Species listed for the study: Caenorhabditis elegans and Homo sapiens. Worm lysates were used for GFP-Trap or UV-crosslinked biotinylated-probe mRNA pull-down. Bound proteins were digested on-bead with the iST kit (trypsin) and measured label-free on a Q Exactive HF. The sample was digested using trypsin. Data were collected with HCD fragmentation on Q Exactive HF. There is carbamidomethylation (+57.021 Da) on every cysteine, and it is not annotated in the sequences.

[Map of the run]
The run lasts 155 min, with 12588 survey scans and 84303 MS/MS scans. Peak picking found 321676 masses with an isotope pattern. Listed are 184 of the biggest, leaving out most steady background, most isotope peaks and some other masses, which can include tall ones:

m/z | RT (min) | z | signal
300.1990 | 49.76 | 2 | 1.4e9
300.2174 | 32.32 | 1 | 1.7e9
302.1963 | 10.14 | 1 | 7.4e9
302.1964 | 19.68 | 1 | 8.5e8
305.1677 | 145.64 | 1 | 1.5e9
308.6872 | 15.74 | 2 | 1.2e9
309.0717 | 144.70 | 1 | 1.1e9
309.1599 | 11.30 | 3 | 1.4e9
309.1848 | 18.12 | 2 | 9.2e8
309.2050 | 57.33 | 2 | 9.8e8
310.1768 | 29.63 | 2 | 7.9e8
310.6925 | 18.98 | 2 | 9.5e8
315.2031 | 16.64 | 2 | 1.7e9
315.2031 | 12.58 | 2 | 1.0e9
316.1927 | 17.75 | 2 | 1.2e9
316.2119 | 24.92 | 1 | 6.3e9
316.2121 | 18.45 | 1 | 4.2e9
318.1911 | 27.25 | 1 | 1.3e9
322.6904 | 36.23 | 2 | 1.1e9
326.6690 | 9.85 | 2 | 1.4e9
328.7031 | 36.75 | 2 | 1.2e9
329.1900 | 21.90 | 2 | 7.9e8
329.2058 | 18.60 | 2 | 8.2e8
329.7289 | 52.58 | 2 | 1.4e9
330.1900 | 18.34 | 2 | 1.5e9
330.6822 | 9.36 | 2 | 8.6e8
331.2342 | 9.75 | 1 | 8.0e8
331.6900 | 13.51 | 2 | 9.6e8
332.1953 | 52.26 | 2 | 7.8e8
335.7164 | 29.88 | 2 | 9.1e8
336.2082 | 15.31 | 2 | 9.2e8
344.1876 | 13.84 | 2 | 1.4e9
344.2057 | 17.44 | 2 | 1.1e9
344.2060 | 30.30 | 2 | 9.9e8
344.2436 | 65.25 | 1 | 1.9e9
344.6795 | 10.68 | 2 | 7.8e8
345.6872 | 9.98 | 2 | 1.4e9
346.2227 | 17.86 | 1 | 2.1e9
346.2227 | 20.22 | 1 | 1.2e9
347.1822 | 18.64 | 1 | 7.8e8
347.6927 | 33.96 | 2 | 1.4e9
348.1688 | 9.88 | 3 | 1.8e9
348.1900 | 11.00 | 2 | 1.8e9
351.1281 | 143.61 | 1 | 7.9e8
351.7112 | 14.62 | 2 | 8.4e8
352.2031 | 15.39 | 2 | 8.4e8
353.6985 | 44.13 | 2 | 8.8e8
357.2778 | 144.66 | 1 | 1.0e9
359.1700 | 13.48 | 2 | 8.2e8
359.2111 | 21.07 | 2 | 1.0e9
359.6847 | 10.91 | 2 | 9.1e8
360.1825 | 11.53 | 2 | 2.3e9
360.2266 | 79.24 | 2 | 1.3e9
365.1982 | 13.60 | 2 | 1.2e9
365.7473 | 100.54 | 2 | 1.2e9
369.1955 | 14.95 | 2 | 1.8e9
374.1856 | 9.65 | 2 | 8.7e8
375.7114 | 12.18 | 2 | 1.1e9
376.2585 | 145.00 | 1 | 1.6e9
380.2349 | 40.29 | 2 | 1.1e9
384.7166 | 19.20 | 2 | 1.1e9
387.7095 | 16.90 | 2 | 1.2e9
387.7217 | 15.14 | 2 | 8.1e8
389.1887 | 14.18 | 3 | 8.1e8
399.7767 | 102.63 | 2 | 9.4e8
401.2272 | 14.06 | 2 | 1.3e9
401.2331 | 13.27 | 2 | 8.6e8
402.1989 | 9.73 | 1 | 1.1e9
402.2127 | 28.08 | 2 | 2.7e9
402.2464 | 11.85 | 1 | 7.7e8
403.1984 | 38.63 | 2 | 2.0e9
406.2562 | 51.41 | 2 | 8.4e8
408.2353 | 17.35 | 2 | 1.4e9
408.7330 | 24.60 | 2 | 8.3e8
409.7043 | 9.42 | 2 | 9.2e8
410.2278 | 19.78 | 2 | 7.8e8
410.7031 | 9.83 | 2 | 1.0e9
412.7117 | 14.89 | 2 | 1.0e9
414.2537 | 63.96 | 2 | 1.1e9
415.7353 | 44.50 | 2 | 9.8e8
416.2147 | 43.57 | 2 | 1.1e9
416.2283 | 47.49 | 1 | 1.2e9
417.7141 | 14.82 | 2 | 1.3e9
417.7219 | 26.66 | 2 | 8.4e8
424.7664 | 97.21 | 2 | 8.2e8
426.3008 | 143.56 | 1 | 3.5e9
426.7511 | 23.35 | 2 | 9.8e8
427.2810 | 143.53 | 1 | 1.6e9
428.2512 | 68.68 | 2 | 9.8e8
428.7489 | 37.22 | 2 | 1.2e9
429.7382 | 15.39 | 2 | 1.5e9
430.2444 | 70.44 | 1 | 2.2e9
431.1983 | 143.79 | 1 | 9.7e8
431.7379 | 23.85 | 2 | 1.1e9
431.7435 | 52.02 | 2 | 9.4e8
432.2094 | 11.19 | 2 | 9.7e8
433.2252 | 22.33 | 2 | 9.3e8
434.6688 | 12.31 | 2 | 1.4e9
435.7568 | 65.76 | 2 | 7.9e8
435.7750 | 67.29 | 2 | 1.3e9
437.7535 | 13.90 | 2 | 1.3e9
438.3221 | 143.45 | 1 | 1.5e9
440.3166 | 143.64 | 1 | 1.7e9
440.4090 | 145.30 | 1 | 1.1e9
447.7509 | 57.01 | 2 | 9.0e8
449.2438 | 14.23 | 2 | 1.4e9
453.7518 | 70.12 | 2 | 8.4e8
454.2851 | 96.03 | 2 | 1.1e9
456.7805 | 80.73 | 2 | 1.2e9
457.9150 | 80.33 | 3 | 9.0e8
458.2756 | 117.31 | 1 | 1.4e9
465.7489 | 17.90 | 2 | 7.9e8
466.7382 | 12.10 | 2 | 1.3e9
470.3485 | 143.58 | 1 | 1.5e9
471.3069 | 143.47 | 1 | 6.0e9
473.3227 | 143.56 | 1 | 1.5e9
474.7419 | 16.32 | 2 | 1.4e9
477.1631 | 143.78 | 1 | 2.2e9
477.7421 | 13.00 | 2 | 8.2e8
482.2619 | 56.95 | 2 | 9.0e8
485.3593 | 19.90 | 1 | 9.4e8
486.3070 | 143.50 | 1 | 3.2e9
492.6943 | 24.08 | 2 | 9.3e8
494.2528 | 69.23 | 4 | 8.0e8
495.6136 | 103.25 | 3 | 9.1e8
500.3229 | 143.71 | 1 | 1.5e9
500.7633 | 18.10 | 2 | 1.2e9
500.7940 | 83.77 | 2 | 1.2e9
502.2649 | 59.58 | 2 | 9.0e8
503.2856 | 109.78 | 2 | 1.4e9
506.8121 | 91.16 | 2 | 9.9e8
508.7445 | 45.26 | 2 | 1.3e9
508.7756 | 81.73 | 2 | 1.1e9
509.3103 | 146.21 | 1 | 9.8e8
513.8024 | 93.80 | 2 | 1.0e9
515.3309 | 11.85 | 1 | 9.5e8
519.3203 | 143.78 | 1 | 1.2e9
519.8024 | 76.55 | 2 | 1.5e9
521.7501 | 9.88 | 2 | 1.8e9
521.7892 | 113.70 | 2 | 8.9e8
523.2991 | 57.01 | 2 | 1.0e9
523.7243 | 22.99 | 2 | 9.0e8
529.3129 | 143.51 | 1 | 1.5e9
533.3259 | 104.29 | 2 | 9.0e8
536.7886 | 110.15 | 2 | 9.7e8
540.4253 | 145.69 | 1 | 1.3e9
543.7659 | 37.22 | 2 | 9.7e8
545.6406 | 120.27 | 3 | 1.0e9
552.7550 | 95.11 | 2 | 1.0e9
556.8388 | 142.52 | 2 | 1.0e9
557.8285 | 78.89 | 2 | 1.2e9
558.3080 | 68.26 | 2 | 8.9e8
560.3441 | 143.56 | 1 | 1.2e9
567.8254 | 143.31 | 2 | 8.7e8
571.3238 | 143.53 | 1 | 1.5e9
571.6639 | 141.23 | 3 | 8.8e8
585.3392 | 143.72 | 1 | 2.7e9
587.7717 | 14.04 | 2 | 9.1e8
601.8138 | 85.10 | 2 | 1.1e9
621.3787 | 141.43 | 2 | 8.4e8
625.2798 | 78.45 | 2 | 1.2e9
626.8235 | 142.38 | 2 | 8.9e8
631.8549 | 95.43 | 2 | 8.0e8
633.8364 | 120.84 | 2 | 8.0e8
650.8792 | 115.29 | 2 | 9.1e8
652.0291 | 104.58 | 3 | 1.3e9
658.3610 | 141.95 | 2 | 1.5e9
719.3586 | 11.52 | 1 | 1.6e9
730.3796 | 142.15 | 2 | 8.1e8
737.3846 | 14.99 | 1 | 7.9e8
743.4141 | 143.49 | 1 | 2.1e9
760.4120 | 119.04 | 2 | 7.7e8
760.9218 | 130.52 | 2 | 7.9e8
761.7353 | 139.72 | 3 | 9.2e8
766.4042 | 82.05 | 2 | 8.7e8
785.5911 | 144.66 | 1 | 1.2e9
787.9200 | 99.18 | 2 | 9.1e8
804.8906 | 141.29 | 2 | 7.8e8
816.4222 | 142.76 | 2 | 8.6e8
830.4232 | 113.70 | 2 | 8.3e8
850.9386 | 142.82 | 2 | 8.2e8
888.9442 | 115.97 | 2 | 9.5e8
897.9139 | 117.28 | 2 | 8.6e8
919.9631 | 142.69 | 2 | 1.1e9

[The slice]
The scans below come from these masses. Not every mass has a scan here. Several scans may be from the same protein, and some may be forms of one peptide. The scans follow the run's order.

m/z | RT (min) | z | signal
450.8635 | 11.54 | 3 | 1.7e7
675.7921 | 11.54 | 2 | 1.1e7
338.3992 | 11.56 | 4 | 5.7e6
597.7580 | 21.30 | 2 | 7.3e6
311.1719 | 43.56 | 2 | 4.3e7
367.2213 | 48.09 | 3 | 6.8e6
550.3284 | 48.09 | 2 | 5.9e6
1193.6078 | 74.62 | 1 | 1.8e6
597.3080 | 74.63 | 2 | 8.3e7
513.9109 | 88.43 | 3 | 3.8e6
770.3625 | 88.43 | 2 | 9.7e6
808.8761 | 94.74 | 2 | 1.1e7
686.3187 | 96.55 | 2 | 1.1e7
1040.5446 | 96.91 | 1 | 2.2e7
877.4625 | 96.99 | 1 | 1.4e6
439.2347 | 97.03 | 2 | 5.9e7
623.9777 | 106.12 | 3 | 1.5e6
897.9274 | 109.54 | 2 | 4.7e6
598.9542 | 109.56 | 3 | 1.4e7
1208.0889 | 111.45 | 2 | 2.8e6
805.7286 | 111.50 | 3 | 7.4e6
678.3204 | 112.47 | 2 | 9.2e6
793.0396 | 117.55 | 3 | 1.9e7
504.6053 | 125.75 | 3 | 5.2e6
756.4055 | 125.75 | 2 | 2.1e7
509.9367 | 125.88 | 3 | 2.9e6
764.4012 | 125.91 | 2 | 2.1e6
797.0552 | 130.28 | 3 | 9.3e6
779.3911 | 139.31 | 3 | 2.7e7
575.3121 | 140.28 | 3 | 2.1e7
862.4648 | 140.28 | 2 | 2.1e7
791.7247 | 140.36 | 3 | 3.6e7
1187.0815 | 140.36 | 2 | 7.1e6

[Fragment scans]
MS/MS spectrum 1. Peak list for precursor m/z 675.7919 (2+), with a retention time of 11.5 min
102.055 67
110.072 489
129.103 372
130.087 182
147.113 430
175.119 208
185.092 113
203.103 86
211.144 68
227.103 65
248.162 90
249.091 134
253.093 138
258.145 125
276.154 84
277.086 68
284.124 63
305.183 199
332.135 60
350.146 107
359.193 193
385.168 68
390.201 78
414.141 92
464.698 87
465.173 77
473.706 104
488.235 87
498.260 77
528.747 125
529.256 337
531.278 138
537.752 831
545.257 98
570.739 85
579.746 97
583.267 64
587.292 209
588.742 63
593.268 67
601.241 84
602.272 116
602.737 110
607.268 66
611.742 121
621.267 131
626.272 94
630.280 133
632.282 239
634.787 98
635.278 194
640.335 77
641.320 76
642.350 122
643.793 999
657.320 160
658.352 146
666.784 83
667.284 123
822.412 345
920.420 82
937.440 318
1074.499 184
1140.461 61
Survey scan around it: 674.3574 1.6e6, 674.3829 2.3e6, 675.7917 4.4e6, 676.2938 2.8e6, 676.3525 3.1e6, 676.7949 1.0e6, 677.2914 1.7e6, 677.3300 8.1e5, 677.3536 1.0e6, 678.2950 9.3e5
Peak labels:
- y1, 147.11
- y2, 276.15
- y3, 390.20
- y6, 822.41
- y7, 937.44
- y8, 1074.50
- y8^2+, 537.75
- y9^2+, 602.27
- b2, 277.09
- b3, 414.14
- b9^2+, 602.74
- y1-H2O, 129.10
- y1-NH3, 130.09
- y2-H2O, 258.15
- y7-NH3, 920.42
- y8-H2O^2+, 528.75
- y9-H2O^2+, 593.27
- b3-CH4SO, 350.15
- b4-CH4SO, 465.17
- a2, 249.09
- p-CH4SO^2+, 643.79
- p-H2O^2+, 666.78
- p-NH3^2+, 667.28
- int HD, 253.09
- imm. E, 102.06
- imm. H, 110.07
Call: M(ox)EHDFRENEK
Certainty: 0.99

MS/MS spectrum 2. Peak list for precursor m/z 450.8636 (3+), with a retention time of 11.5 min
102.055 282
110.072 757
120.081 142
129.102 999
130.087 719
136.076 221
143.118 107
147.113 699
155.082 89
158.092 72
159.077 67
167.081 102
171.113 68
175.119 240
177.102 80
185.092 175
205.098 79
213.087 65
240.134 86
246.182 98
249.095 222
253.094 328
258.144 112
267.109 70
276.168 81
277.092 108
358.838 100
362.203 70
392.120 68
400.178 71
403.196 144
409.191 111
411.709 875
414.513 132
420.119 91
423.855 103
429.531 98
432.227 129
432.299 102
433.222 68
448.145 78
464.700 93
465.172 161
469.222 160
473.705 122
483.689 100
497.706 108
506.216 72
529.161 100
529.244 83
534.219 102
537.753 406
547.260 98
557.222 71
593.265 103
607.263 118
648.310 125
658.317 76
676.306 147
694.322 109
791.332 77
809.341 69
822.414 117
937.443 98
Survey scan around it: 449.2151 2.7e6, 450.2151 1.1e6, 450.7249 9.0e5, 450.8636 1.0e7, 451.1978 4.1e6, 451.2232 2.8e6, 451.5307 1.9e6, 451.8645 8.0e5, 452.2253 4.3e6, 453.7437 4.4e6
Same neutral mass as scan 1, at another charge and at about the same time. Recurring here: scan 1's y1, y6, y7 and y8^2+.
Peak labels:
- y1, 147.11
- y6, 822.41
- y6^2+, 411.71
- y7, 937.44
- y7^2+, 469.22
- y8^2+, 537.75
- y8^3+, 358.84
- y1-H2O, 129.10
- y1-NH3, 130.09
- y2-H2O, 258.14
- y5-NH3, 658.32
- y6-NH3^2+, 403.20
- y8-NH3^2+, 529.24
- y9-H2O^2+, 593.27
- b2-CH4SO, 213.09
- b4-CH4SO, 465.17
- p-CH4SO^3+, 429.53
- int HD, 253.09
- int EH, 267.11
- int FRE, 433.22
- int FREN, 547.26
- imm. E, 102.06
- imm. H, 110.07
- imm. F, 120.08
Call: M(ox)EHDFRENEK
Certainty: 0.90

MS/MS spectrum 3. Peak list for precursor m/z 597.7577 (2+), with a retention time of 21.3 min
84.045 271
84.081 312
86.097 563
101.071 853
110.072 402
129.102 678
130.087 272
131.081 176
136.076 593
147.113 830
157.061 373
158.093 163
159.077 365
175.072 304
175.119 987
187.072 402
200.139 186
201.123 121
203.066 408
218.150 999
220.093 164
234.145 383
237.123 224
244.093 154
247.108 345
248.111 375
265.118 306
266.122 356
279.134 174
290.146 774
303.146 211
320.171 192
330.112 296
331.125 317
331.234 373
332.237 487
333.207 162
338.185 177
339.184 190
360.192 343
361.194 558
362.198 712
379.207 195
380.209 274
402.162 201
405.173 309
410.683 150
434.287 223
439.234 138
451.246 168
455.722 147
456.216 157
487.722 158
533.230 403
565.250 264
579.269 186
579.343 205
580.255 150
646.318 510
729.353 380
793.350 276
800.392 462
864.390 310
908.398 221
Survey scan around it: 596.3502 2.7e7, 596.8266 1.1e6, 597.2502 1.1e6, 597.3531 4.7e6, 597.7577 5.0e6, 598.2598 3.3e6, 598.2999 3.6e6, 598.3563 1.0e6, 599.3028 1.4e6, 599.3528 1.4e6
Peak labels:
- y1, 175.12
- y2, 290.15
- y3, 405.17
- y4, 533.23
- y5, 646.32
- y6, 793.35
- y7, 864.39
- b2, 203.07
- b3, 331.13
- b4, 402.16
- y1-NH3, 158.09
- y6-CH4SO, 729.35
- y7-CH4SO, 800.39
- y8-H2O^2+, 487.72
- a2, 175.07
- imm. Q-NH3, 84.05
- imm. L/I, 86.10
- imm. Q, 101.07
Call: SDQAM(ox)LQDDR
Certainty: 0.99

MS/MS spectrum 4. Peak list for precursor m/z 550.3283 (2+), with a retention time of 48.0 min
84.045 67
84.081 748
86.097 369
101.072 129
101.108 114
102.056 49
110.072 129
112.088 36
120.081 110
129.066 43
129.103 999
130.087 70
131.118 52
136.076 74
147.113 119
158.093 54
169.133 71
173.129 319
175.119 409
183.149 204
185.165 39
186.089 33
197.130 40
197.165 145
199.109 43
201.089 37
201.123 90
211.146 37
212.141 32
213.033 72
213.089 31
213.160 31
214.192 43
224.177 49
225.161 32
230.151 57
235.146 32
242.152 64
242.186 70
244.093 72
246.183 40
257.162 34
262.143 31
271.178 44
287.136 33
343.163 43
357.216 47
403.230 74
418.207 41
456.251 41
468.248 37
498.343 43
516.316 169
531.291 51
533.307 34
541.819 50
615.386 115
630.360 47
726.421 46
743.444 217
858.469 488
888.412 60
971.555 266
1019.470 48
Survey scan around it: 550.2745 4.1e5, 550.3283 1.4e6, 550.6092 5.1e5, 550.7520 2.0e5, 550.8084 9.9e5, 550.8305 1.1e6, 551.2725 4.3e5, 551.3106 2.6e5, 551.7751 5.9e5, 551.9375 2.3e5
Peak labels:
- y1, 175.12
- y3, 403.23
- y4, 516.32
- y5, 615.39
- y6, 743.44
- y7, 858.47
- y8, 971.56
- b2, 242.19
- b3, 357.22
- y1-NH3, 158.09
- y2-NH3, 287.14
- y6-NH3, 726.42
- b2-H2O, 224.18
- b2-NH3, 225.16
- b4-NH3, 468.25
- a1, 101.11
- a2, 214.19
- p-NH3^2+, 541.82
- int DQV, 343.16
- imm. E-H2O, 84.05
- imm. K-NH3, 84.08
- imm. L/I, 86.10
- imm. Q, 101.07
- imm. E, 102.06
- imm. R-NH3, 112.09
Call: KLDQVIVER
Certainty: 0.99

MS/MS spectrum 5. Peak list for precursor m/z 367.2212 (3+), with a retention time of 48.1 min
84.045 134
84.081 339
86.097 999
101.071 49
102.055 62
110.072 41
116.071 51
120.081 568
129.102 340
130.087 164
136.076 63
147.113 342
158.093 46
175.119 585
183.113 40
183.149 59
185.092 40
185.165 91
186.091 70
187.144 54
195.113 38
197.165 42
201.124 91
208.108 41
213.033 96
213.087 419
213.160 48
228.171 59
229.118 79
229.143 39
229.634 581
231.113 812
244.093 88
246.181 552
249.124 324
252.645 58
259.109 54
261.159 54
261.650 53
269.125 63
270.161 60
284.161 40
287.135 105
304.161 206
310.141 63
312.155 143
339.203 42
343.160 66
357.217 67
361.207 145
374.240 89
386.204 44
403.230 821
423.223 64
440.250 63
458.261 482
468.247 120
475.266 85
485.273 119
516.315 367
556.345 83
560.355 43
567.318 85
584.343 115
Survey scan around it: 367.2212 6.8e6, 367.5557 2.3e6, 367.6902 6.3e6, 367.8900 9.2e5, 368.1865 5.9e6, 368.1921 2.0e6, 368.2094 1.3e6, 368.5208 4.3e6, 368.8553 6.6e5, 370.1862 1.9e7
The same neutral mass as scan 4, in a different charge state and at about the same time. Shared peaks include that scan's b3, y1, y3 and y4.
Peak labels:
- y1, 175.12
- y2, 304.16
- y3, 403.23
- y4, 516.32
- b3, 357.22
- b4, 485.27
- b5, 584.34
- y1-NH3, 158.09
- y2-NH3, 287.14
- y3-NH3, 386.20
- b3-H2O, 339.20
- b4-NH3, 468.25
- b5-NH3, 567.32
- b5-NH3^2+, 284.16
- a5, 556.35
- int DQV, 343.16
- imm. E-H2O, 84.05
- imm. K-NH3, 84.08
- imm. L/I, 86.10
- imm. Q, 101.07
- imm. E, 102.06
Call: KLDQVIVER
Certainty: 0.99

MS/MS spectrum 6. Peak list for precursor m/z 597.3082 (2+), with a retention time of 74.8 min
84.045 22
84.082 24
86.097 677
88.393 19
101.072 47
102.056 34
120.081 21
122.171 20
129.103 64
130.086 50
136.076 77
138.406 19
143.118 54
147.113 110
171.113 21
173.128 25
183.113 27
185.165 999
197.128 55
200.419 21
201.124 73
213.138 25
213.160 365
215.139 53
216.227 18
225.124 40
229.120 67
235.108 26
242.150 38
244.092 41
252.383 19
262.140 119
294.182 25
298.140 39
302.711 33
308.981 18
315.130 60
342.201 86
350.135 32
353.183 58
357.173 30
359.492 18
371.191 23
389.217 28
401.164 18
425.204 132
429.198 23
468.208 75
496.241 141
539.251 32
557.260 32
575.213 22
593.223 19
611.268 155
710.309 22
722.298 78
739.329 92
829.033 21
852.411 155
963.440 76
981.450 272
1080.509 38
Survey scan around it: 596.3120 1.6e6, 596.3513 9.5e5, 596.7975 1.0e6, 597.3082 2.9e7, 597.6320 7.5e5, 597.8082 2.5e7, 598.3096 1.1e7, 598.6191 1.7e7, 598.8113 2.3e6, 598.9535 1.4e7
Peak labels:
- y1, 147.11
- y2, 262.14
- y3, 425.20
- y4, 496.24
- y5, 611.27
- y6, 739.33
- y7, 852.41
- y8, 981.45
- b2, 213.16
- b3, 342.20
- y1-H2O, 129.10
- y1-NH3, 130.09
- y6-NH3, 722.30
- y8-H2O, 963.44
- a2, 185.17
- int VE-CO, 201.12
- int VE, 229.12
- int AY, 235.11
- int LQ, 242.15
- int QD, 244.09
- int QDA, 315.13
- int DAY, 350.14
- int ELQ-H2O, 353.18
- int ELQ, 371.19
- imm. E-H2O, 84.05
- imm. K-NH3, 84.08
- imm. L/I, 86.10
- imm. Q, 101.07
- imm. E, 102.06
- imm. Y, 136.08
Call: LVELQDAYDK
Certainty: 0.99

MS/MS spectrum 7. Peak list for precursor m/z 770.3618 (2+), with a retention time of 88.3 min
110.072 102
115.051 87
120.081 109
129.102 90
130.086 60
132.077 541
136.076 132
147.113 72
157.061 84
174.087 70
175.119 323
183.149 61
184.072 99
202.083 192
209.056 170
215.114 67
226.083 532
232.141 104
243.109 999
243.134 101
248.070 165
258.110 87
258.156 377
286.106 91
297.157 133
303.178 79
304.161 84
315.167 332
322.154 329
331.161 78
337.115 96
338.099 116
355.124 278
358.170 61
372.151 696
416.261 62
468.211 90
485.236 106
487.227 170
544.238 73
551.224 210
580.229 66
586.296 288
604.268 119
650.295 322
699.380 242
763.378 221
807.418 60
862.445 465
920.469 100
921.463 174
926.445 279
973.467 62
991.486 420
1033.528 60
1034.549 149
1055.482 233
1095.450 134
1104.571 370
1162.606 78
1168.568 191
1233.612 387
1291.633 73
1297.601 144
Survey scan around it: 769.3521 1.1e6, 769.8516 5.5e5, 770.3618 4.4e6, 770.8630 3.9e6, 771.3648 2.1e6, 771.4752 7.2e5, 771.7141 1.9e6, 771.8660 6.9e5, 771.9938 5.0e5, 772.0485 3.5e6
Peak labels:
- y1, 175.12
- y2, 322.15
- y4, 551.22
- y5, 650.30
- y6, 763.38
- y7, 926.45
- y8, 1055.48
- y9, 1168.57
- y10, 1297.60
- b2, 243.11
- b3, 372.15
- b4, 485.24
- y2-CH4SO, 258.16
- y4-CH4SO, 487.23
- y5-CH4SO, 586.30
- y6-CH4SO, 699.38
- y7-CH4SO, 862.45
- y8-CH4SO, 991.49
- y9-CH4SO, 1104.57
- y10-CH4SO, 1233.61
- b2-NH3, 226.08
- b3-NH3, 355.12
- b4-NH3, 468.21
- a2, 215.11
- int EL, 243.13
- int QE, 258.11
- imm. Y, 136.08
Call: NQELEYIVNDM(ox)R
Certainty: 0.99

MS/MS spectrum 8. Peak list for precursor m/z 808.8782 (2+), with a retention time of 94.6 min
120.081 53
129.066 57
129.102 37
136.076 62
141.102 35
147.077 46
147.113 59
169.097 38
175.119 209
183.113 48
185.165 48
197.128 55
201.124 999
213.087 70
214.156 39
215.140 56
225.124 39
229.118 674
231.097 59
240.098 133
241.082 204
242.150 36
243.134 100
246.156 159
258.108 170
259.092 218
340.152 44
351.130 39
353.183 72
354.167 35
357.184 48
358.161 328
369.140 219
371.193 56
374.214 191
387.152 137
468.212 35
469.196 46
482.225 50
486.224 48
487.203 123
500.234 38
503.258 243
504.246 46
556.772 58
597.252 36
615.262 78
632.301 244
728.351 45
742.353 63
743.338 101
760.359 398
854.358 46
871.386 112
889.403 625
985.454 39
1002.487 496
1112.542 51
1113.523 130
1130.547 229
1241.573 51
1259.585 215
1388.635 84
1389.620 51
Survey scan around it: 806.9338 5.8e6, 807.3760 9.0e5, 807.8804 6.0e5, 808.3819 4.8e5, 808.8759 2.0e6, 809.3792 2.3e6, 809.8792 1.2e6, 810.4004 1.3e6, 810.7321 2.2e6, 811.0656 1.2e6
Peak labels:
- y1, 175.12
- y2, 246.16
- y3, 374.21
- y4, 503.26
- y5, 632.30
- y6, 760.36
- y7, 889.40
- y8, 1002.49
- y9, 1130.55
- y10, 1259.59
- y11, 1388.64
- b2, 229.12
- b3, 358.16
- b4, 487.20
- b5, 615.26
- b6, 728.35
- b8, 985.45
- y3-NH3, 357.18
- y6-H2O, 742.35
- y6-NH3, 743.34
- y7-H2O, 871.39
- y9-H2O, 1112.54
- y9-NH3, 1113.52
- y9-H2O^2+, 556.77
- y10-H2O, 1241.57
- b3-H2O, 340.15
- b4-H2O, 469.20
- b5-H2O, 597.25
- a2, 201.12
- int QL-CO, 214.16
- int LE-CO, 215.14
- int LE-H2O, 225.12
- int EE-CO, 231.10
- int EQ-H2O, 240.10
- int EE-H2O, 241.08
- int QL, 242.15
- int LE, 243.13
- int EQ, 258.11
- int EE, 259.09
- int EQL-H2O, 353.18
- int EEQ-H2O, 369.14
- int EQL, 371.19
- int EEQ, 387.15
- int LEEQ, 500.23
Call: DLEEQLEQEEQAR
Certainty: 0.99

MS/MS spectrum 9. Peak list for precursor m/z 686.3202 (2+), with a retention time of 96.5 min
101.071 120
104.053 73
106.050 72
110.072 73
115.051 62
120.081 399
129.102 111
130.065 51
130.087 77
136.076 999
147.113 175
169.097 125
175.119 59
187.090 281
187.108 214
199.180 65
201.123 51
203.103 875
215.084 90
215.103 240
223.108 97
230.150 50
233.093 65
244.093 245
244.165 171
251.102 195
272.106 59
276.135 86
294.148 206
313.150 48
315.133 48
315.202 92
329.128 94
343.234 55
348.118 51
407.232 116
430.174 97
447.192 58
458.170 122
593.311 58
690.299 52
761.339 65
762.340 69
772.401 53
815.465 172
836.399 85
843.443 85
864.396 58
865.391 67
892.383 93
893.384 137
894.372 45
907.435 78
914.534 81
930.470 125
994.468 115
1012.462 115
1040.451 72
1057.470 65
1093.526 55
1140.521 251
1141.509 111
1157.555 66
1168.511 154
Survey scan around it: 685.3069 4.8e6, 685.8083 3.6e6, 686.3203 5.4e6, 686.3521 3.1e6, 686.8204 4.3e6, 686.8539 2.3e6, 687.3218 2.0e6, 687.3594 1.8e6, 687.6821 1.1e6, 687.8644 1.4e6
Peak labels:
- y1, 147.11
- y2, 294.15
- y3, 407.23
- y4, 593.31
- y6, 836.40
- y7, 907.44
- y8, 994.47
- b2, 215.10
- y1-H2O, 129.10
- y1-NH3, 130.09
- y2-CH4SO, 230.15
- y3-CH4SO, 343.23
- y6-CH4SO, 772.40
- y8-CH4SO, 930.47
- y9-CH4SO, 1093.53
- b4-H2O, 447.19
- a2, 187.11
- int DQW, 430.17
- imm. Q, 101.07
- imm. M, 104.05
- imm. Y, 136.08
Call: VDYSADQWLM(ox)K
Certainty: 0.99

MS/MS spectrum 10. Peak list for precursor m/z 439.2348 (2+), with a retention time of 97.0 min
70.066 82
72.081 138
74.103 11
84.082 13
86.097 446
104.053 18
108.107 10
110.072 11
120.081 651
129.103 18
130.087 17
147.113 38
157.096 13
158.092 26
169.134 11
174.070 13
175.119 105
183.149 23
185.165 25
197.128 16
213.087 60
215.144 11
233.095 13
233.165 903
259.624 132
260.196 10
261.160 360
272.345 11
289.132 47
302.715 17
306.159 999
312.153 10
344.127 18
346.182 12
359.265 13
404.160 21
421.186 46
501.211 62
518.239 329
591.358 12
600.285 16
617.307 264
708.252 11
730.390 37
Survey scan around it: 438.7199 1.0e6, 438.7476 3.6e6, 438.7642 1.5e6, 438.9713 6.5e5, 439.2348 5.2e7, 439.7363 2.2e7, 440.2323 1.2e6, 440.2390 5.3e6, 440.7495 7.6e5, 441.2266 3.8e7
Peak labels:
- y1, 175.12
- y2, 306.16
- y3, 421.19
- y4, 518.24
- y4^2+, 259.62
- y5, 617.31
- y6, 730.39
- b2, 261.16
- y1-NH3, 158.09
- y2-NH3, 289.13
- y3-NH3, 404.16
- y4-NH3, 501.21
- y5-NH3, 600.29
- a2, 233.17
- int VP-CO, 169.13
- int VP, 197.13
- int PD, 213.09
- int VPD, 312.15
- int PDM, 344.13
- imm. P, 70.07
- imm. V, 72.08
- imm. L/I, 86.10
- imm. M, 104.05
- imm. F, 120.08
Call: FIVPDMR
Certainty: 0.99

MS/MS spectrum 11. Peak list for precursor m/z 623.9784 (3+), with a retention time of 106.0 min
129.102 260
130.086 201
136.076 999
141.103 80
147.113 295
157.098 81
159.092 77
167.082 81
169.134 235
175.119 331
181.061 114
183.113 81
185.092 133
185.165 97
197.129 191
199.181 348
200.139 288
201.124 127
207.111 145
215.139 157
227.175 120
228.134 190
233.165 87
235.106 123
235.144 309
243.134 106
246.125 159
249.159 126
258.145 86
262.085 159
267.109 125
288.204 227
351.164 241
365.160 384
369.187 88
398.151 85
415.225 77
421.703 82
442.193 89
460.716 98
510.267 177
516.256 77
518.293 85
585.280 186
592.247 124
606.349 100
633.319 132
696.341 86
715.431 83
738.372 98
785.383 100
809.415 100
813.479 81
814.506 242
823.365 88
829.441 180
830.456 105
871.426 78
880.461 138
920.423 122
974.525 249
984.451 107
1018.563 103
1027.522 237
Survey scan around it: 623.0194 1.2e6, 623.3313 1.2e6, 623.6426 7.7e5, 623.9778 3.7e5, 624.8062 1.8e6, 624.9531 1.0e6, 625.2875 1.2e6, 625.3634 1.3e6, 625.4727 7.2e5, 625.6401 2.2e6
Peak labels:
- y1, 175.12
- y4, 510.27
- y7, 809.42
- y8, 880.46
- y9, 1027.52
- b2, 267.11
- b3, 398.15
- b6^2+, 365.16
- b7^2+, 421.70
- imm. Y, 136.08
Call: HEMPPHIFAIADTAYR isolated at M+1
Certainty: 0.99

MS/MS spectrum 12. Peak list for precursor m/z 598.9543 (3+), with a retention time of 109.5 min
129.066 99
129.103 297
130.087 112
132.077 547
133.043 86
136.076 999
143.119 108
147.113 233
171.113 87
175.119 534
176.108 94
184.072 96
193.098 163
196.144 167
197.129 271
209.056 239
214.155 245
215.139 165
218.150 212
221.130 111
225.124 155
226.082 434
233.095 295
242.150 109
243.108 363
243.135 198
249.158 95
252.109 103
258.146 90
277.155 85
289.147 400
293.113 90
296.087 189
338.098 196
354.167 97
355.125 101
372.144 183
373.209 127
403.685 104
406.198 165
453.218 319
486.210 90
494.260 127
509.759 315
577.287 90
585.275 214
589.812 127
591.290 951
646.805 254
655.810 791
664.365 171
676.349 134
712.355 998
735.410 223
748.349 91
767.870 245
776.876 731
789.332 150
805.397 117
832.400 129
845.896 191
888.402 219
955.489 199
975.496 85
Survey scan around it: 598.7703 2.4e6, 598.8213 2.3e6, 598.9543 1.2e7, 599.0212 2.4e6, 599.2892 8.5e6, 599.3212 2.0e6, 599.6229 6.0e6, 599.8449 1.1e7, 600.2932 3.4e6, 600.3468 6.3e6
Relative to scan 7, the neutral mass is about 255.13 Da heavier. Shared peaks include scan 7's b2 and y1. Shifted by that mass: scan 7's y2 to 577.29 (y4 here).
Peak labels:
- y1, 175.12
- y4, 577.29
- y4^2+, 289.15
- y6^2+, 403.69
- y7^2+, 453.22
- y8^2+, 509.76
- y9^2+, 591.29
- y10^2+, 655.81
- y11^2+, 712.36
- y12^2+, 776.88
- b2, 243.11
- y6-NH3, 789.33
- y7-NH3, 888.40
- y10-H2O^2+, 646.81
- y12-H2O^2+, 767.87
- b2-NH3, 226.08
- b3-NH3, 355.13
- int EL-CO, 215.14
- int EL-H2O, 225.12
- int EL, 243.14
- int YI-CO, 249.16
- int YI, 277.16
- int EY, 293.11
- int LEY, 406.20
- imm. Y, 136.08
Call: NQELEYIVNDMRDR
Certainty: 0.99

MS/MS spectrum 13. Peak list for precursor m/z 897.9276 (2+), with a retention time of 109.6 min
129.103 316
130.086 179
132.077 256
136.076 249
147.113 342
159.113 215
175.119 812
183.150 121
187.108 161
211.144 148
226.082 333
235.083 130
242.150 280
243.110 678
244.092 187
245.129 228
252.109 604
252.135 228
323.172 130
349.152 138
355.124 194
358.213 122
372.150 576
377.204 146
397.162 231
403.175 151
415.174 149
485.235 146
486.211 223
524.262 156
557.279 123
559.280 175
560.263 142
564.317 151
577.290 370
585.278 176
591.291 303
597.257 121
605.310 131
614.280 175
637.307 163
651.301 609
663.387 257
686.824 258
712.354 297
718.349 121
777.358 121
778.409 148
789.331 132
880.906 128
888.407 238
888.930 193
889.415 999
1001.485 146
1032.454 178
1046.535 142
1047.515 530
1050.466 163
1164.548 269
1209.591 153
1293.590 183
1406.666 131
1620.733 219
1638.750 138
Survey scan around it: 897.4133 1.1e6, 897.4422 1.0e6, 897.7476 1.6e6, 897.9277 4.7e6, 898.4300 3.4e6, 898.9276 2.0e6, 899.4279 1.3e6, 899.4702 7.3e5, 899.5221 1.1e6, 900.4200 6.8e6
The same neutral mass as scan 12, in a different charge state and at about the same time. Recurring here: scan 12's b2, y1, y4, y9^2+ and y11^2+.
Peak labels:
- y1, 175.12
- y4, 577.29
- y9^2+, 591.29
- y11^2+, 712.35
- b2, 243.11
- b3, 372.15
- b4, 485.24
- b5, 614.28
- b13, 1620.73
- y4-H2O, 559.28
- y4-NH3, 560.26
- y6-NH3, 789.33
- y7-NH3, 888.41
- y8-NH3, 1001.49
- y9-NH3, 1164.55
- y10-NH3, 1293.59
- y11-NH3, 1406.67
- b2-NH3, 226.08
- b3-NH3, 355.12
- b5-NH3, 597.26
- p-NH3^2+, 889.42
- int DMR, 403.18
- imm. Y, 136.08
Call: NQELEYIVNDMRDR
Certainty: 0.90

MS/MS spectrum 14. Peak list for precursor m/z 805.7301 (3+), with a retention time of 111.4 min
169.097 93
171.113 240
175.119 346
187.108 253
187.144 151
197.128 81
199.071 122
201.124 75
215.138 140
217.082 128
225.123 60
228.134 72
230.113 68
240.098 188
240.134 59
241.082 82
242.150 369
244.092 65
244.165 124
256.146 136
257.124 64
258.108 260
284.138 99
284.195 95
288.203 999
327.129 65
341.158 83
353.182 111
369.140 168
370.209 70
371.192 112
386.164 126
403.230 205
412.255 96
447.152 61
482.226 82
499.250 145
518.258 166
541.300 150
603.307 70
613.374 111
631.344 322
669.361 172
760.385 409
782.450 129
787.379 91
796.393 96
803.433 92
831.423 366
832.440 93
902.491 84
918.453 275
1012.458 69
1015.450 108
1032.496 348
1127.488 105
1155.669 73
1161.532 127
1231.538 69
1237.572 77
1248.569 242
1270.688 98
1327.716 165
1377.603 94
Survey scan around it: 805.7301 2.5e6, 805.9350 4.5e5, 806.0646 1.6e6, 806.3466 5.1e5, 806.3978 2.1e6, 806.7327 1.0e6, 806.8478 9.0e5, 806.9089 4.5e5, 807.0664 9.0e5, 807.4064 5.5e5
Peak labels:
- y1, 175.12
- y2, 288.20
- y3, 403.23
- y4, 518.26
- y5, 631.34
- y6, 760.39
- y7, 831.42
- y8, 918.45
- y9, 1032.50
- y10, 1161.53
- y11, 1248.57
- y12, 1377.60
- b2, 171.11
- b3, 284.20
- b4, 412.26
- b5, 541.30
- b6, 669.36
- y11-NH3, 1231.54
- int ES-H2O, 199.07
- int ES, 217.08
- int QE-CO, 230.11
- int QE-H2O, 240.10
- int IQ, 242.15
- int EN, 244.09
- int QQ, 257.12
- int QE, 258.11
- int IQE-H2O, 353.18
- int QLQ, 370.21
- int IQE, 371.19
- int IQEQ, 499.25
Call: AVIQEQLQQESENSAELDDIR
Certainty: 0.99

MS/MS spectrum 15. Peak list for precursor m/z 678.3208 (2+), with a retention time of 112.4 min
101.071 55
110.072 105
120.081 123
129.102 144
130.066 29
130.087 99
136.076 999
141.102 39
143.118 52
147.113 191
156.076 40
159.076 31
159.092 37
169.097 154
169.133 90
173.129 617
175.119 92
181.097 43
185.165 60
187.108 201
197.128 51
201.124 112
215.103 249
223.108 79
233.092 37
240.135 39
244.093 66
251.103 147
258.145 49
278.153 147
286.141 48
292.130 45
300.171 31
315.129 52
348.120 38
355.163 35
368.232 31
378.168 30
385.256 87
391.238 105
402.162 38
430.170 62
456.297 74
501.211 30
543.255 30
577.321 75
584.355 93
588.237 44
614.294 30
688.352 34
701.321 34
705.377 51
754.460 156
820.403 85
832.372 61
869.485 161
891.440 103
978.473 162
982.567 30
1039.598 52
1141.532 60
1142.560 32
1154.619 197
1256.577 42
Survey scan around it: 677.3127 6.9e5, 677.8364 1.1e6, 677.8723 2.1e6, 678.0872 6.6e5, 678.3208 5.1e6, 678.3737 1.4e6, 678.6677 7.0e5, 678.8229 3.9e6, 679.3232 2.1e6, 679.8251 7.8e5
Compared with scan 9, the neutral mass is about 16.00 Da lighter. Recurring here: that scan's b2 and y1. Shifted by that mass: that scan's y2 to 278.15, y3 to 391.24, y4 to 577.32, y6 to 820.40, y7 to 891.44.
Peak labels:
- y1, 147.11
- y2, 278.15
- y3, 391.24
- y4, 577.32
- y5, 705.38
- y6, 820.40
- y7, 891.44
- y8, 978.47
- y9, 1141.53
- b2, 215.10
- b3, 378.17
- y1-H2O, 129.10
- y1-NH3, 130.09
- y5-NH3, 688.35
- a2, 187.11
- int SA, 159.08
- int YS-CO, 223.11
- int YS-H2O, 233.09
- int DQ, 244.09
- int YS, 251.10
- int WL, 300.17
- int ADQ, 315.13
- int SADQ, 402.16
- int DQW, 430.17
- int ADQW, 501.21
- int DQWL, 543.26
- imm. Q, 101.07
- imm. Y, 136.08
- imm. W, 159.09
Call: VDYSADQWLMK
Certainty: 0.99

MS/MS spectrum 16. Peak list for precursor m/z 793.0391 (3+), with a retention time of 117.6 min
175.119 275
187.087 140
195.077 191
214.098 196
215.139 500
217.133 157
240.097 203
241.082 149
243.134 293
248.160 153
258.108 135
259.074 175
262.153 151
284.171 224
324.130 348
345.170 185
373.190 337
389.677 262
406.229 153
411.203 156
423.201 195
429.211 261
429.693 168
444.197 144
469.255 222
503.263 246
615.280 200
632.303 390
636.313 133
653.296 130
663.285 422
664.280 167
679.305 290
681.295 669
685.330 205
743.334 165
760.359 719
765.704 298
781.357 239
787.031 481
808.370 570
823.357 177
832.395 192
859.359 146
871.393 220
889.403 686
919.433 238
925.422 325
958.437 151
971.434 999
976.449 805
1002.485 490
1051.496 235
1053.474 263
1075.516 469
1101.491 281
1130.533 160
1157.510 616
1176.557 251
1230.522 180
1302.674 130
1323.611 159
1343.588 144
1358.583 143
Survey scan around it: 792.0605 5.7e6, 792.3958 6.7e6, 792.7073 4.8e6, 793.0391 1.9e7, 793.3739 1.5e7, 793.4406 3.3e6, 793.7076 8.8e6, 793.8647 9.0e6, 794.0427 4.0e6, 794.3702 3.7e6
Against scan 8, the neutral mass is about 760.35 Da heavier. Recurring here: that scan's y1, y4, y5, y6, y7, y8 and y9.
Peak labels:
- y1, 175.12
- y4, 503.26
- y5, 632.30
- y6, 760.36
- y7, 889.40
- y8, 1002.49
- y9, 1130.53
- y17^2+, 1051.50
- y5-NH3, 615.28
- y6-NH3, 743.33
- y7-H2O, 871.39
- b2-NH3, 259.07
- b7-NH3, 859.36
- b7-H2O^2+, 429.69
- b9-NH3, 1101.49
- b10-NH3, 1230.52
- b11-NH3, 1358.58
- b11-H2O^2+, 679.31
- p-H2O^3+, 787.03
Call: QM(ox)ETVRDLEEQLEQEEQAR
Certainty: 0.90
Looks chimeric with: DAHVNGSPFQFTVGSFSEGGAHK (3+, m/z 792.70): y2 284.17, b3 324.13, b4 423.20, y5 469.26, b7 681.30, y7 685.33, y8 832.40, y9 919.43, b9 925.42, y10 976.45, b10 1053.47, y11 1075.52

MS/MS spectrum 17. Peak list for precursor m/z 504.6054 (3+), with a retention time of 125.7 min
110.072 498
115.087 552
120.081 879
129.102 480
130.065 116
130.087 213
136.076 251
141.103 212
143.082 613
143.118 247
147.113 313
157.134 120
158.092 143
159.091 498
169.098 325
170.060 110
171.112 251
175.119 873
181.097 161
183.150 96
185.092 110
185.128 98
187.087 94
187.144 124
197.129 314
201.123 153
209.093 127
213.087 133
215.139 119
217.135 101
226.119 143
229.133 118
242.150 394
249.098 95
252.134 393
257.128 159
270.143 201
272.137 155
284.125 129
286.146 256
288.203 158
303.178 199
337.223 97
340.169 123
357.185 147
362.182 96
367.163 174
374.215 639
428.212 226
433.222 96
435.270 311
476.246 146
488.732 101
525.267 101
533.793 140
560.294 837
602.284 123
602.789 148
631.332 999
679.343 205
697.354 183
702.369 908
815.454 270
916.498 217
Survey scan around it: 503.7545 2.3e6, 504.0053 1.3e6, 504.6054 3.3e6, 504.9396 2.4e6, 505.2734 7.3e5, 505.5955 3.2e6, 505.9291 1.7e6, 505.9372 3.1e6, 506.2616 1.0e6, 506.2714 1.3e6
Peak labels:
- y1, 175.12
- y2, 303.18
- y3, 374.22
- y4, 560.29
- y5, 631.33
- y6, 702.37
- y7, 815.45
- y8, 916.50
- b2, 143.08
- b3, 242.15
- b5, 428.21
- b6, 525.27
- b8, 697.35
- y1-NH3, 158.09
- y3-NH3, 357.19
- y4-NH3^2+, 272.14
- y10-H2O^2+, 533.79
- b8-H2O, 679.34
- a2, 115.09
- int PA-CO, 141.10
- int AV-CO, 143.12
- int LA-CO, 157.13
- int PA, 169.10
- int AV, 171.11
- int DP-CO, 185.09
- int LA, 185.13
- int TL-CO, 187.14
- int TL-H2O, 197.13
- int DP, 213.09
- int TL, 215.14
- int PAT-H2O, 252.13
- int PAT, 270.14
- int ADP, 284.13
- imm. W, 159.09
Call: AAVADPATLAAWAQR
Certainty: 0.99

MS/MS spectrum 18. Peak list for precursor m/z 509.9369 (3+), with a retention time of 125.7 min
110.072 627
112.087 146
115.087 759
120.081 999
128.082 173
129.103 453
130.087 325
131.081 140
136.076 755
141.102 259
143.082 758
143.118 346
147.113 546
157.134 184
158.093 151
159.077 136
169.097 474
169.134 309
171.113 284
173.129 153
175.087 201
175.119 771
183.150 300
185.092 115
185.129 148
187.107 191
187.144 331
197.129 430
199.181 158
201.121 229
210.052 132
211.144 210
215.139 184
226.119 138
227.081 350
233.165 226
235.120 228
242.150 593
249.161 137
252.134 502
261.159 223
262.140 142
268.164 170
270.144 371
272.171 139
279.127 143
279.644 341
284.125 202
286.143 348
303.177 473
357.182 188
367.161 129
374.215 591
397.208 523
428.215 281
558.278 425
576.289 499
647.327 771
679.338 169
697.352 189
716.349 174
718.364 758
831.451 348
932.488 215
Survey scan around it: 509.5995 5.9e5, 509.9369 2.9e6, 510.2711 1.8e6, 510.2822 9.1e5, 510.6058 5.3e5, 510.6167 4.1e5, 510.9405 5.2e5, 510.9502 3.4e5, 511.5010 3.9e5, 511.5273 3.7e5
Against scan 17, this peptide measures about 15.99 Da heavier. Recurring here: that scan's b2, b3, b5, b8, y1, y2 and y3. Shifted by that mass: that scan's y4 to 576.29, y5 to 647.33, y6 to 718.36, y7 to 831.45, y8 to 932.49.
Peak labels:
- y1, 175.12
- y2, 303.18
- y3, 374.22
- y4, 576.29
- y5, 647.33
- y6, 718.36
- y7, 831.45
- y8, 932.49
- b2, 143.08
- b3, 242.15
- b5, 428.22
- b8, 697.35
- y1-NH3, 158.09
- y4-H2O, 558.28
- b8-H2O, 679.34
- a2, 115.09
- int PAT-H2O, 252.13
- int PAT, 270.14
- int ADP, 284.13
- int VAD, 286.14
- imm. R-NH3, 112.09
Call: AAVADPATLAAW(ox)AQR
Certainty: 0.90

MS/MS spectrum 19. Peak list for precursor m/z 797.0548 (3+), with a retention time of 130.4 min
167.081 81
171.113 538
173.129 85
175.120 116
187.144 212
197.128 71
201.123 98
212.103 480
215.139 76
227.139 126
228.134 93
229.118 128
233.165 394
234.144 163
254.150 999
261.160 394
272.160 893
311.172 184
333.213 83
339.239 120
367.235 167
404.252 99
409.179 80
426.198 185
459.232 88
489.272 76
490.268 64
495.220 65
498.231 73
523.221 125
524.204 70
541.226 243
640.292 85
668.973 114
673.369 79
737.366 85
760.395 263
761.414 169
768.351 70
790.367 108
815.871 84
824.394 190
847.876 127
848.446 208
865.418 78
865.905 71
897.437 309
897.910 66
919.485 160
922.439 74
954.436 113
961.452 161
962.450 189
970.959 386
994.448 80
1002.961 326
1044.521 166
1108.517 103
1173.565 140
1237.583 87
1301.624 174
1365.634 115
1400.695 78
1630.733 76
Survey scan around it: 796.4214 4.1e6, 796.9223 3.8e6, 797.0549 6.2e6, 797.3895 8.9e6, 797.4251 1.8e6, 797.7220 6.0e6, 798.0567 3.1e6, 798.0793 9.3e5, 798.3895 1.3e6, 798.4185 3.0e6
Peak labels:
- y1, 175.12
- y3, 409.18
- y4, 523.22
- y6, 737.37
- y7, 824.39
- y8, 961.45
- y9, 1108.52
- y10, 1237.58
- y11, 1365.63
- y13^2+, 790.37
- y14^2+, 847.88
- y16^2+, 954.44
- y17^2+, 1002.96
- b2, 171.11
- b3, 272.16
- y4-CH4SO, 459.23
- y6-CH4SO, 673.37
- y7-CH4SO, 760.40
- y9-CH4SO, 1044.52
- y10-CH4SO, 1173.57
- y11-CH4SO, 1301.62
- y12-CH4SO, 1400.70
- y16-CH4SO^2+, 922.44
- y17-CH4SO^2+, 970.96
- y17-NH3^2+, 994.45
- b3-H2O, 254.15
- b4-H2O, 367.24
- int PNV, 311.17
- int PNVD, 426.20
- int PNVDD, 541.23
- int PNVDDV, 640.29
- y8 M+1, 962.45
Call: GITLPNVDDVQEFHSTINSM(ox)R
Certainty: 0.99

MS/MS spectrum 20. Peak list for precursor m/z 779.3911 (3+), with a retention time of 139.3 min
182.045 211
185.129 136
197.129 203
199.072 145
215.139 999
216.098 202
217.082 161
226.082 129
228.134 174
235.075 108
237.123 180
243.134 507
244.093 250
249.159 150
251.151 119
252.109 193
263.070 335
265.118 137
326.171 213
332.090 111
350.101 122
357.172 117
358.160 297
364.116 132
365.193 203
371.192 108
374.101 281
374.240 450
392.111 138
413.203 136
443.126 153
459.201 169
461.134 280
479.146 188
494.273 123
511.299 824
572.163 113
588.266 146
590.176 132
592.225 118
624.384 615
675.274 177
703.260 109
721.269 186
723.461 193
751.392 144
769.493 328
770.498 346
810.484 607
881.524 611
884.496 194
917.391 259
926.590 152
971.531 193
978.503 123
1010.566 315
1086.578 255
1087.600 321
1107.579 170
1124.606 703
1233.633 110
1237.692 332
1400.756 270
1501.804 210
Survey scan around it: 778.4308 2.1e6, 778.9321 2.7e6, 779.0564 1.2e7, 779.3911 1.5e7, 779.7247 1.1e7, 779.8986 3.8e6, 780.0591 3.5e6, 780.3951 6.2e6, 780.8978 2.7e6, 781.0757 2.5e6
Peak labels:
- y3, 374.24
- y4, 511.30
- y5, 624.38
- y7, 810.48
- y8, 881.52
- y9, 1010.57
- y10, 1124.61
- y11, 1237.69
- y12, 1400.76
- y13, 1501.80
- b2, 243.13
- b3, 358.16
- b5, 592.23
- b6, 721.27
- y4-NH3, 494.27
- y10-NH3, 1107.58
- b6-H2O, 703.26
- b8-H2O, 917.39
- a2, 215.14
- int SE-H2O, 199.07
- int NE-CO, 216.10
- int SE, 217.08
- int NE-H2O, 226.08
- int LN, 228.13
- int M(ox)S, 235.08
- int TY-CO, 237.12
- int NE, 244.09
- int LH, 251.15
- int HN, 252.11
- int DM(ox), 263.07
- int TY, 265.12
- int DM(ox)S-H2O, 332.09
- int DM(ox)S, 350.10
- int M(ox)SE, 364.12
- int LHN, 365.19
- int EDM(ox)-H2O, 374.10
- int EDM(ox), 392.11
- int EDM(ox)S, 479.15
Call: IEDM(ox)SELTYLNEASVLHNLK isolated at M+1
Certainty: 0.99

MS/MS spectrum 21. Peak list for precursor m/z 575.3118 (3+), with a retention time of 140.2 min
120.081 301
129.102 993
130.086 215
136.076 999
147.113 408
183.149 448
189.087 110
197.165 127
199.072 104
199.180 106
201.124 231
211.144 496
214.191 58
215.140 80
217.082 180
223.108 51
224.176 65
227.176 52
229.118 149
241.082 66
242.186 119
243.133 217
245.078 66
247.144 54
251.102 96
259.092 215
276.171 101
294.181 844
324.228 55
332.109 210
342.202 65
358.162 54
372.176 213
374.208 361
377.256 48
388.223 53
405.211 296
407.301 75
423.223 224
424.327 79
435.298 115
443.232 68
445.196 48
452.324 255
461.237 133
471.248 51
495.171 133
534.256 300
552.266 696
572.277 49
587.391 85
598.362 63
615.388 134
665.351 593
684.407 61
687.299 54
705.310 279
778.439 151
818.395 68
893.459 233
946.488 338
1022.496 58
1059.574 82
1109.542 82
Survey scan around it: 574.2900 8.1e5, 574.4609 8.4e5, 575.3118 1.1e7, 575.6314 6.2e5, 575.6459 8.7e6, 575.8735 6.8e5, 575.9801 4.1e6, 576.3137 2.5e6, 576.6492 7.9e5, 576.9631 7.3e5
Peak labels:
- y1, 147.11
- y2, 294.18
- y3, 423.22
- y4, 552.27
- y5, 665.35
- y6, 778.44
- y7, 893.46
- y8, 1022.50
- y9, 1109.54
- b2, 242.19
- b4, 452.32
- b5, 615.39
- b8, 946.49
- b9, 1059.57
- y1-H2O, 129.10
- y1-NH3, 130.09
- y2-H2O, 276.17
- y3-H2O, 405.21
- y4-H2O, 534.26
- b2-H2O, 224.18
- b4-NH3, 435.30
- b5-NH3, 598.36
- b6-H2O, 684.41
- a2, 214.19
- a4, 424.33
- a5, 587.39
- int LP-CO, 183.15
- int SE-CO, 189.09
- int SE-H2O, 199.07
- int LI-CO, 199.18
- int DL-CO, 201.12
- int LP, 211.14
- int IE-CO, 215.14
- int SE, 217.08
- int YS-CO, 223.11
- int LI, 227.18
- int DL, 229.12
- int EE-H2O, 241.08
- int IE, 243.13
- int ED, 245.08
- int YS, 251.10
- int EE, 259.09
- int LPI, 324.23
- int SED, 332.11
- int DLI, 342.20
- int EDL, 358.16
- int IEE, 372.18
- int PIY, 374.21
- int SEDL, 445.20
- int PIYS, 461.24
- int EDLI, 471.25
- int YSED, 495.17
- int PIYSED, 705.31
- imm. F, 120.08
- imm. Y, 136.08
Call: KLPIYSEDLIEEFK
Certainty: 0.99

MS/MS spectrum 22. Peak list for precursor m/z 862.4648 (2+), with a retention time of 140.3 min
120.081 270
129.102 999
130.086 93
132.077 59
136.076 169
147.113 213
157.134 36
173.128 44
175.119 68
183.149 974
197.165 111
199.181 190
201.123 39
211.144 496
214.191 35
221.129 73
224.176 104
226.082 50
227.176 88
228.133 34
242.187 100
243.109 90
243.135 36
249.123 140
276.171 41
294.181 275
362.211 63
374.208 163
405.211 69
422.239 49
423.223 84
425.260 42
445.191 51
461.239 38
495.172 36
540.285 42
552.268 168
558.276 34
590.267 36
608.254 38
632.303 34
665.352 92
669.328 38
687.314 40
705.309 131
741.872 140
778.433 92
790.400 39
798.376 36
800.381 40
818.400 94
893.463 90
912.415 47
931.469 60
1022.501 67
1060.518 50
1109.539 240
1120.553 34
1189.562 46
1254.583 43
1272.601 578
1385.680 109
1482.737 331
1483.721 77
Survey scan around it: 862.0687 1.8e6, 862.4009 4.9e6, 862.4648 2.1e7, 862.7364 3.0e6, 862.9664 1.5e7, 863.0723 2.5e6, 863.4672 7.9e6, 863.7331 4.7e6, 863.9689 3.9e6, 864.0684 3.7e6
Same neutral mass as scan 21, in a different charge state and at about the same time. Shared peaks include that scan's y2, y3, y4, y5, y6, y7, y8 and y9.
Peak labels:
- y1, 147.11
- y2, 294.18
- y3, 423.22
- y4, 552.27
- y5, 665.35
- y6, 778.43
- y7, 893.46
- y8, 1022.50
- y9, 1109.54
- y10, 1272.60
- y11, 1385.68
- y12, 1482.74
- y12^2+, 741.87
- b2, 242.19
- y1-H2O, 129.10
- y1-NH3, 130.09
- y2-H2O, 276.17
- y3-H2O, 405.21
- y10-H2O, 1254.58
- b2-H2O, 224.18
- a2, 214.19
- int LP-CO, 183.15
- int LI-CO, 199.18
- int LP, 211.14
- int LI, 227.18
- int IE, 243.14
- int PIY, 374.21
- int SEDL, 445.19
- int PIYS, 461.24
- int YSED, 495.17
- int PIYSED, 705.31
- imm. F, 120.08
- imm. Y, 136.08
Call: KLPIYSEDLIEEFK
Certainty: 0.99

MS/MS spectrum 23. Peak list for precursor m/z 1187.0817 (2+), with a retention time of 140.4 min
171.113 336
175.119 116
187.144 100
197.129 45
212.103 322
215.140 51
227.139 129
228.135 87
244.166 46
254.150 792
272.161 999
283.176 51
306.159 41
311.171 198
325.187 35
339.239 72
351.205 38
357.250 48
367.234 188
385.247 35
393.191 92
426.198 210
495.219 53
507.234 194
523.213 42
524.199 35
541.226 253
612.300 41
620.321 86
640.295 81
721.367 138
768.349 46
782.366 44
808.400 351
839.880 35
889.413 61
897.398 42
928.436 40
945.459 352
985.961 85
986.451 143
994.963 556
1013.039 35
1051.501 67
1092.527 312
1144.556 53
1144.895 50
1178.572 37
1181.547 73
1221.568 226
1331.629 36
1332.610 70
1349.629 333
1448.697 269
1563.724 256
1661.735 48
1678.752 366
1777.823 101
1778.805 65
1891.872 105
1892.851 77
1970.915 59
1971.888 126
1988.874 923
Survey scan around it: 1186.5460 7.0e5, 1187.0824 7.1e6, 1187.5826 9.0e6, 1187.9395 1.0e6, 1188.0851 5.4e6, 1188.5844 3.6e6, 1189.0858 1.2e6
Against scan 19, the neutral mass is about 15.99 Da lighter. Recurring here: scan 19's b2, b3 and y1. Shifted by that mass: that scan's y3 to 393.19, y4 to 507.23, y6 to 721.37, y7 to 808.40, y8 to 945.46.
Peak labels:
- y1, 175.12
- y2, 306.16
- y3, 393.19
- y4, 507.23
- y5, 620.32
- y6, 721.37
- y7, 808.40
- y8, 945.46
- y9, 1092.53
- y10, 1221.57
- y11, 1349.63
- y12, 1448.70
- y13, 1563.72
- y13^2+, 782.37
- y14, 1678.75
- y14^2+, 839.88
- y15, 1777.82
- y15^2+, 889.41
- y16, 1891.87
- y17^2+, 994.96
- y18^2+, 1051.50
- b2, 171.11
- b3, 272.16
- b4, 385.25
- y8-NH3, 928.44
- y11-H2O, 1331.63
- y11-NH3, 1332.61
- y14-NH3, 1661.74
- y17-H2O, 1970.92
- y17-NH3, 1971.89
- y17-H2O^2+, 985.96
- y17-NH3^2+, 986.45
- b3-H2O, 254.15
- b4-H2O, 367.23
- a3, 244.17
- a4, 357.25
- p-NH3^2+, 1178.57
- int IT-CO, 187.14
- int IT-H2O, 197.13
- int PN, 212.10
- int IT, 215.14
- int VQ, 228.14
- int PNV, 311.17
- int LPN, 325.19
- int PNVD, 426.20
- int PNVDD, 541.23
- int PNVDDV, 640.30
Call: GITLPNVDDVQEFHSTINSMR
Certainty: 0.99

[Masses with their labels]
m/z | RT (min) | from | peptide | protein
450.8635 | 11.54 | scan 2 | M(ox)EHDFRENEK | nmy-1
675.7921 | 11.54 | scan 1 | M(ox)EHDFRENEK | nmy-1
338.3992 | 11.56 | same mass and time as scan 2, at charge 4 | M(ox)EHDFRENEK | nmy-1
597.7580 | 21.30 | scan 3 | SDQAM(ox)LQDDR | nmy-1
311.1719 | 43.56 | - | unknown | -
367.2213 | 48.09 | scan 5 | KLDQVIVER | nmy-1
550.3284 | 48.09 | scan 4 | KLDQVIVER | nmy-1
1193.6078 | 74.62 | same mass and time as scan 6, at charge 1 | LVELQDAYDK | nmy-1
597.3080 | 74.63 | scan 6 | LVELQDAYDK | nmy-1
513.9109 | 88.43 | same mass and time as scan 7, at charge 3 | NQELEYIVNDM(ox)R | nmy-1
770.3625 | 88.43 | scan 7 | NQELEYIVNDM(ox)R | nmy-1
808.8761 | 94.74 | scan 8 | DLEEQLEQEEQAR | nmy-1
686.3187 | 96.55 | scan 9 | VDYSADQWLM(ox)K | nmy-1
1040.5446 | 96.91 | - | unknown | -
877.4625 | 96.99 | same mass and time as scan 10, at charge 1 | FIVPDMR | nmy-1
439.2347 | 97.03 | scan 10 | FIVPDMR | nmy-1
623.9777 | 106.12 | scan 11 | HEMPPHIFAIADTAYR isolated at M+1 | nmy-1
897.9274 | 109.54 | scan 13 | NQELEYIVNDMRDR | nmy-1
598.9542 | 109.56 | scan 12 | NQELEYIVNDMRDR | nmy-1
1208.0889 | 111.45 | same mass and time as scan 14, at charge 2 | AVIQEQLQQESENSAELDDIR | nmy-1
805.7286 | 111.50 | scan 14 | AVIQEQLQQESENSAELDDIR | nmy-1
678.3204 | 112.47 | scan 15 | VDYSADQWLMK | nmy-1
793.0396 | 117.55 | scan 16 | QM(ox)ETVRDLEEQLEQEEQAR | nmy-1
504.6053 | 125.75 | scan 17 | AAVADPATLAAWAQR | nmy-1
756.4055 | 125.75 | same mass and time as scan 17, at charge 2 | AAVADPATLAAWAQR | nmy-1
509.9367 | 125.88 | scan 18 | AAVADPATLAAW(ox)AQR | nmy-1
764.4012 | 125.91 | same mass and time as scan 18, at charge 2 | AAVADPATLAAW(ox)AQR | nmy-1
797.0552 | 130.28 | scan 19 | GITLPNVDDVQEFHSTINSM(ox)R | nmy-1
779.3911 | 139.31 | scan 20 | IEDM(ox)SELTYLNEASVLHNLK isolated at M+1 | nmy-1
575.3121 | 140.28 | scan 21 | KLPIYSEDLIEEFK | nmy-1
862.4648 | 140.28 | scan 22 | KLPIYSEDLIEEFK | nmy-1
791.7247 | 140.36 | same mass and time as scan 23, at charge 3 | GITLPNVDDVQEFHSTINSMR | nmy-1
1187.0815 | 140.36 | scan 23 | GITLPNVDDVQEFHSTINSMR | nmy-1

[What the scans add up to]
- Scans 1, 2, 3, 4, 5, 6, 7, 8, 9, 10, 11, 12, 13, 14, 15, 16, 17, 18, 19, 20, 21, 22 and 23: 16 peptides of Myosin-11 (nmy-1, Q20641). These scans cover residues 12-26, 80-99, 123-136, 141-156, 321-341, 374-383, 567-573, 587-597, 870-909, 916-929, 947-965 and 986-995 of its 1963 residues.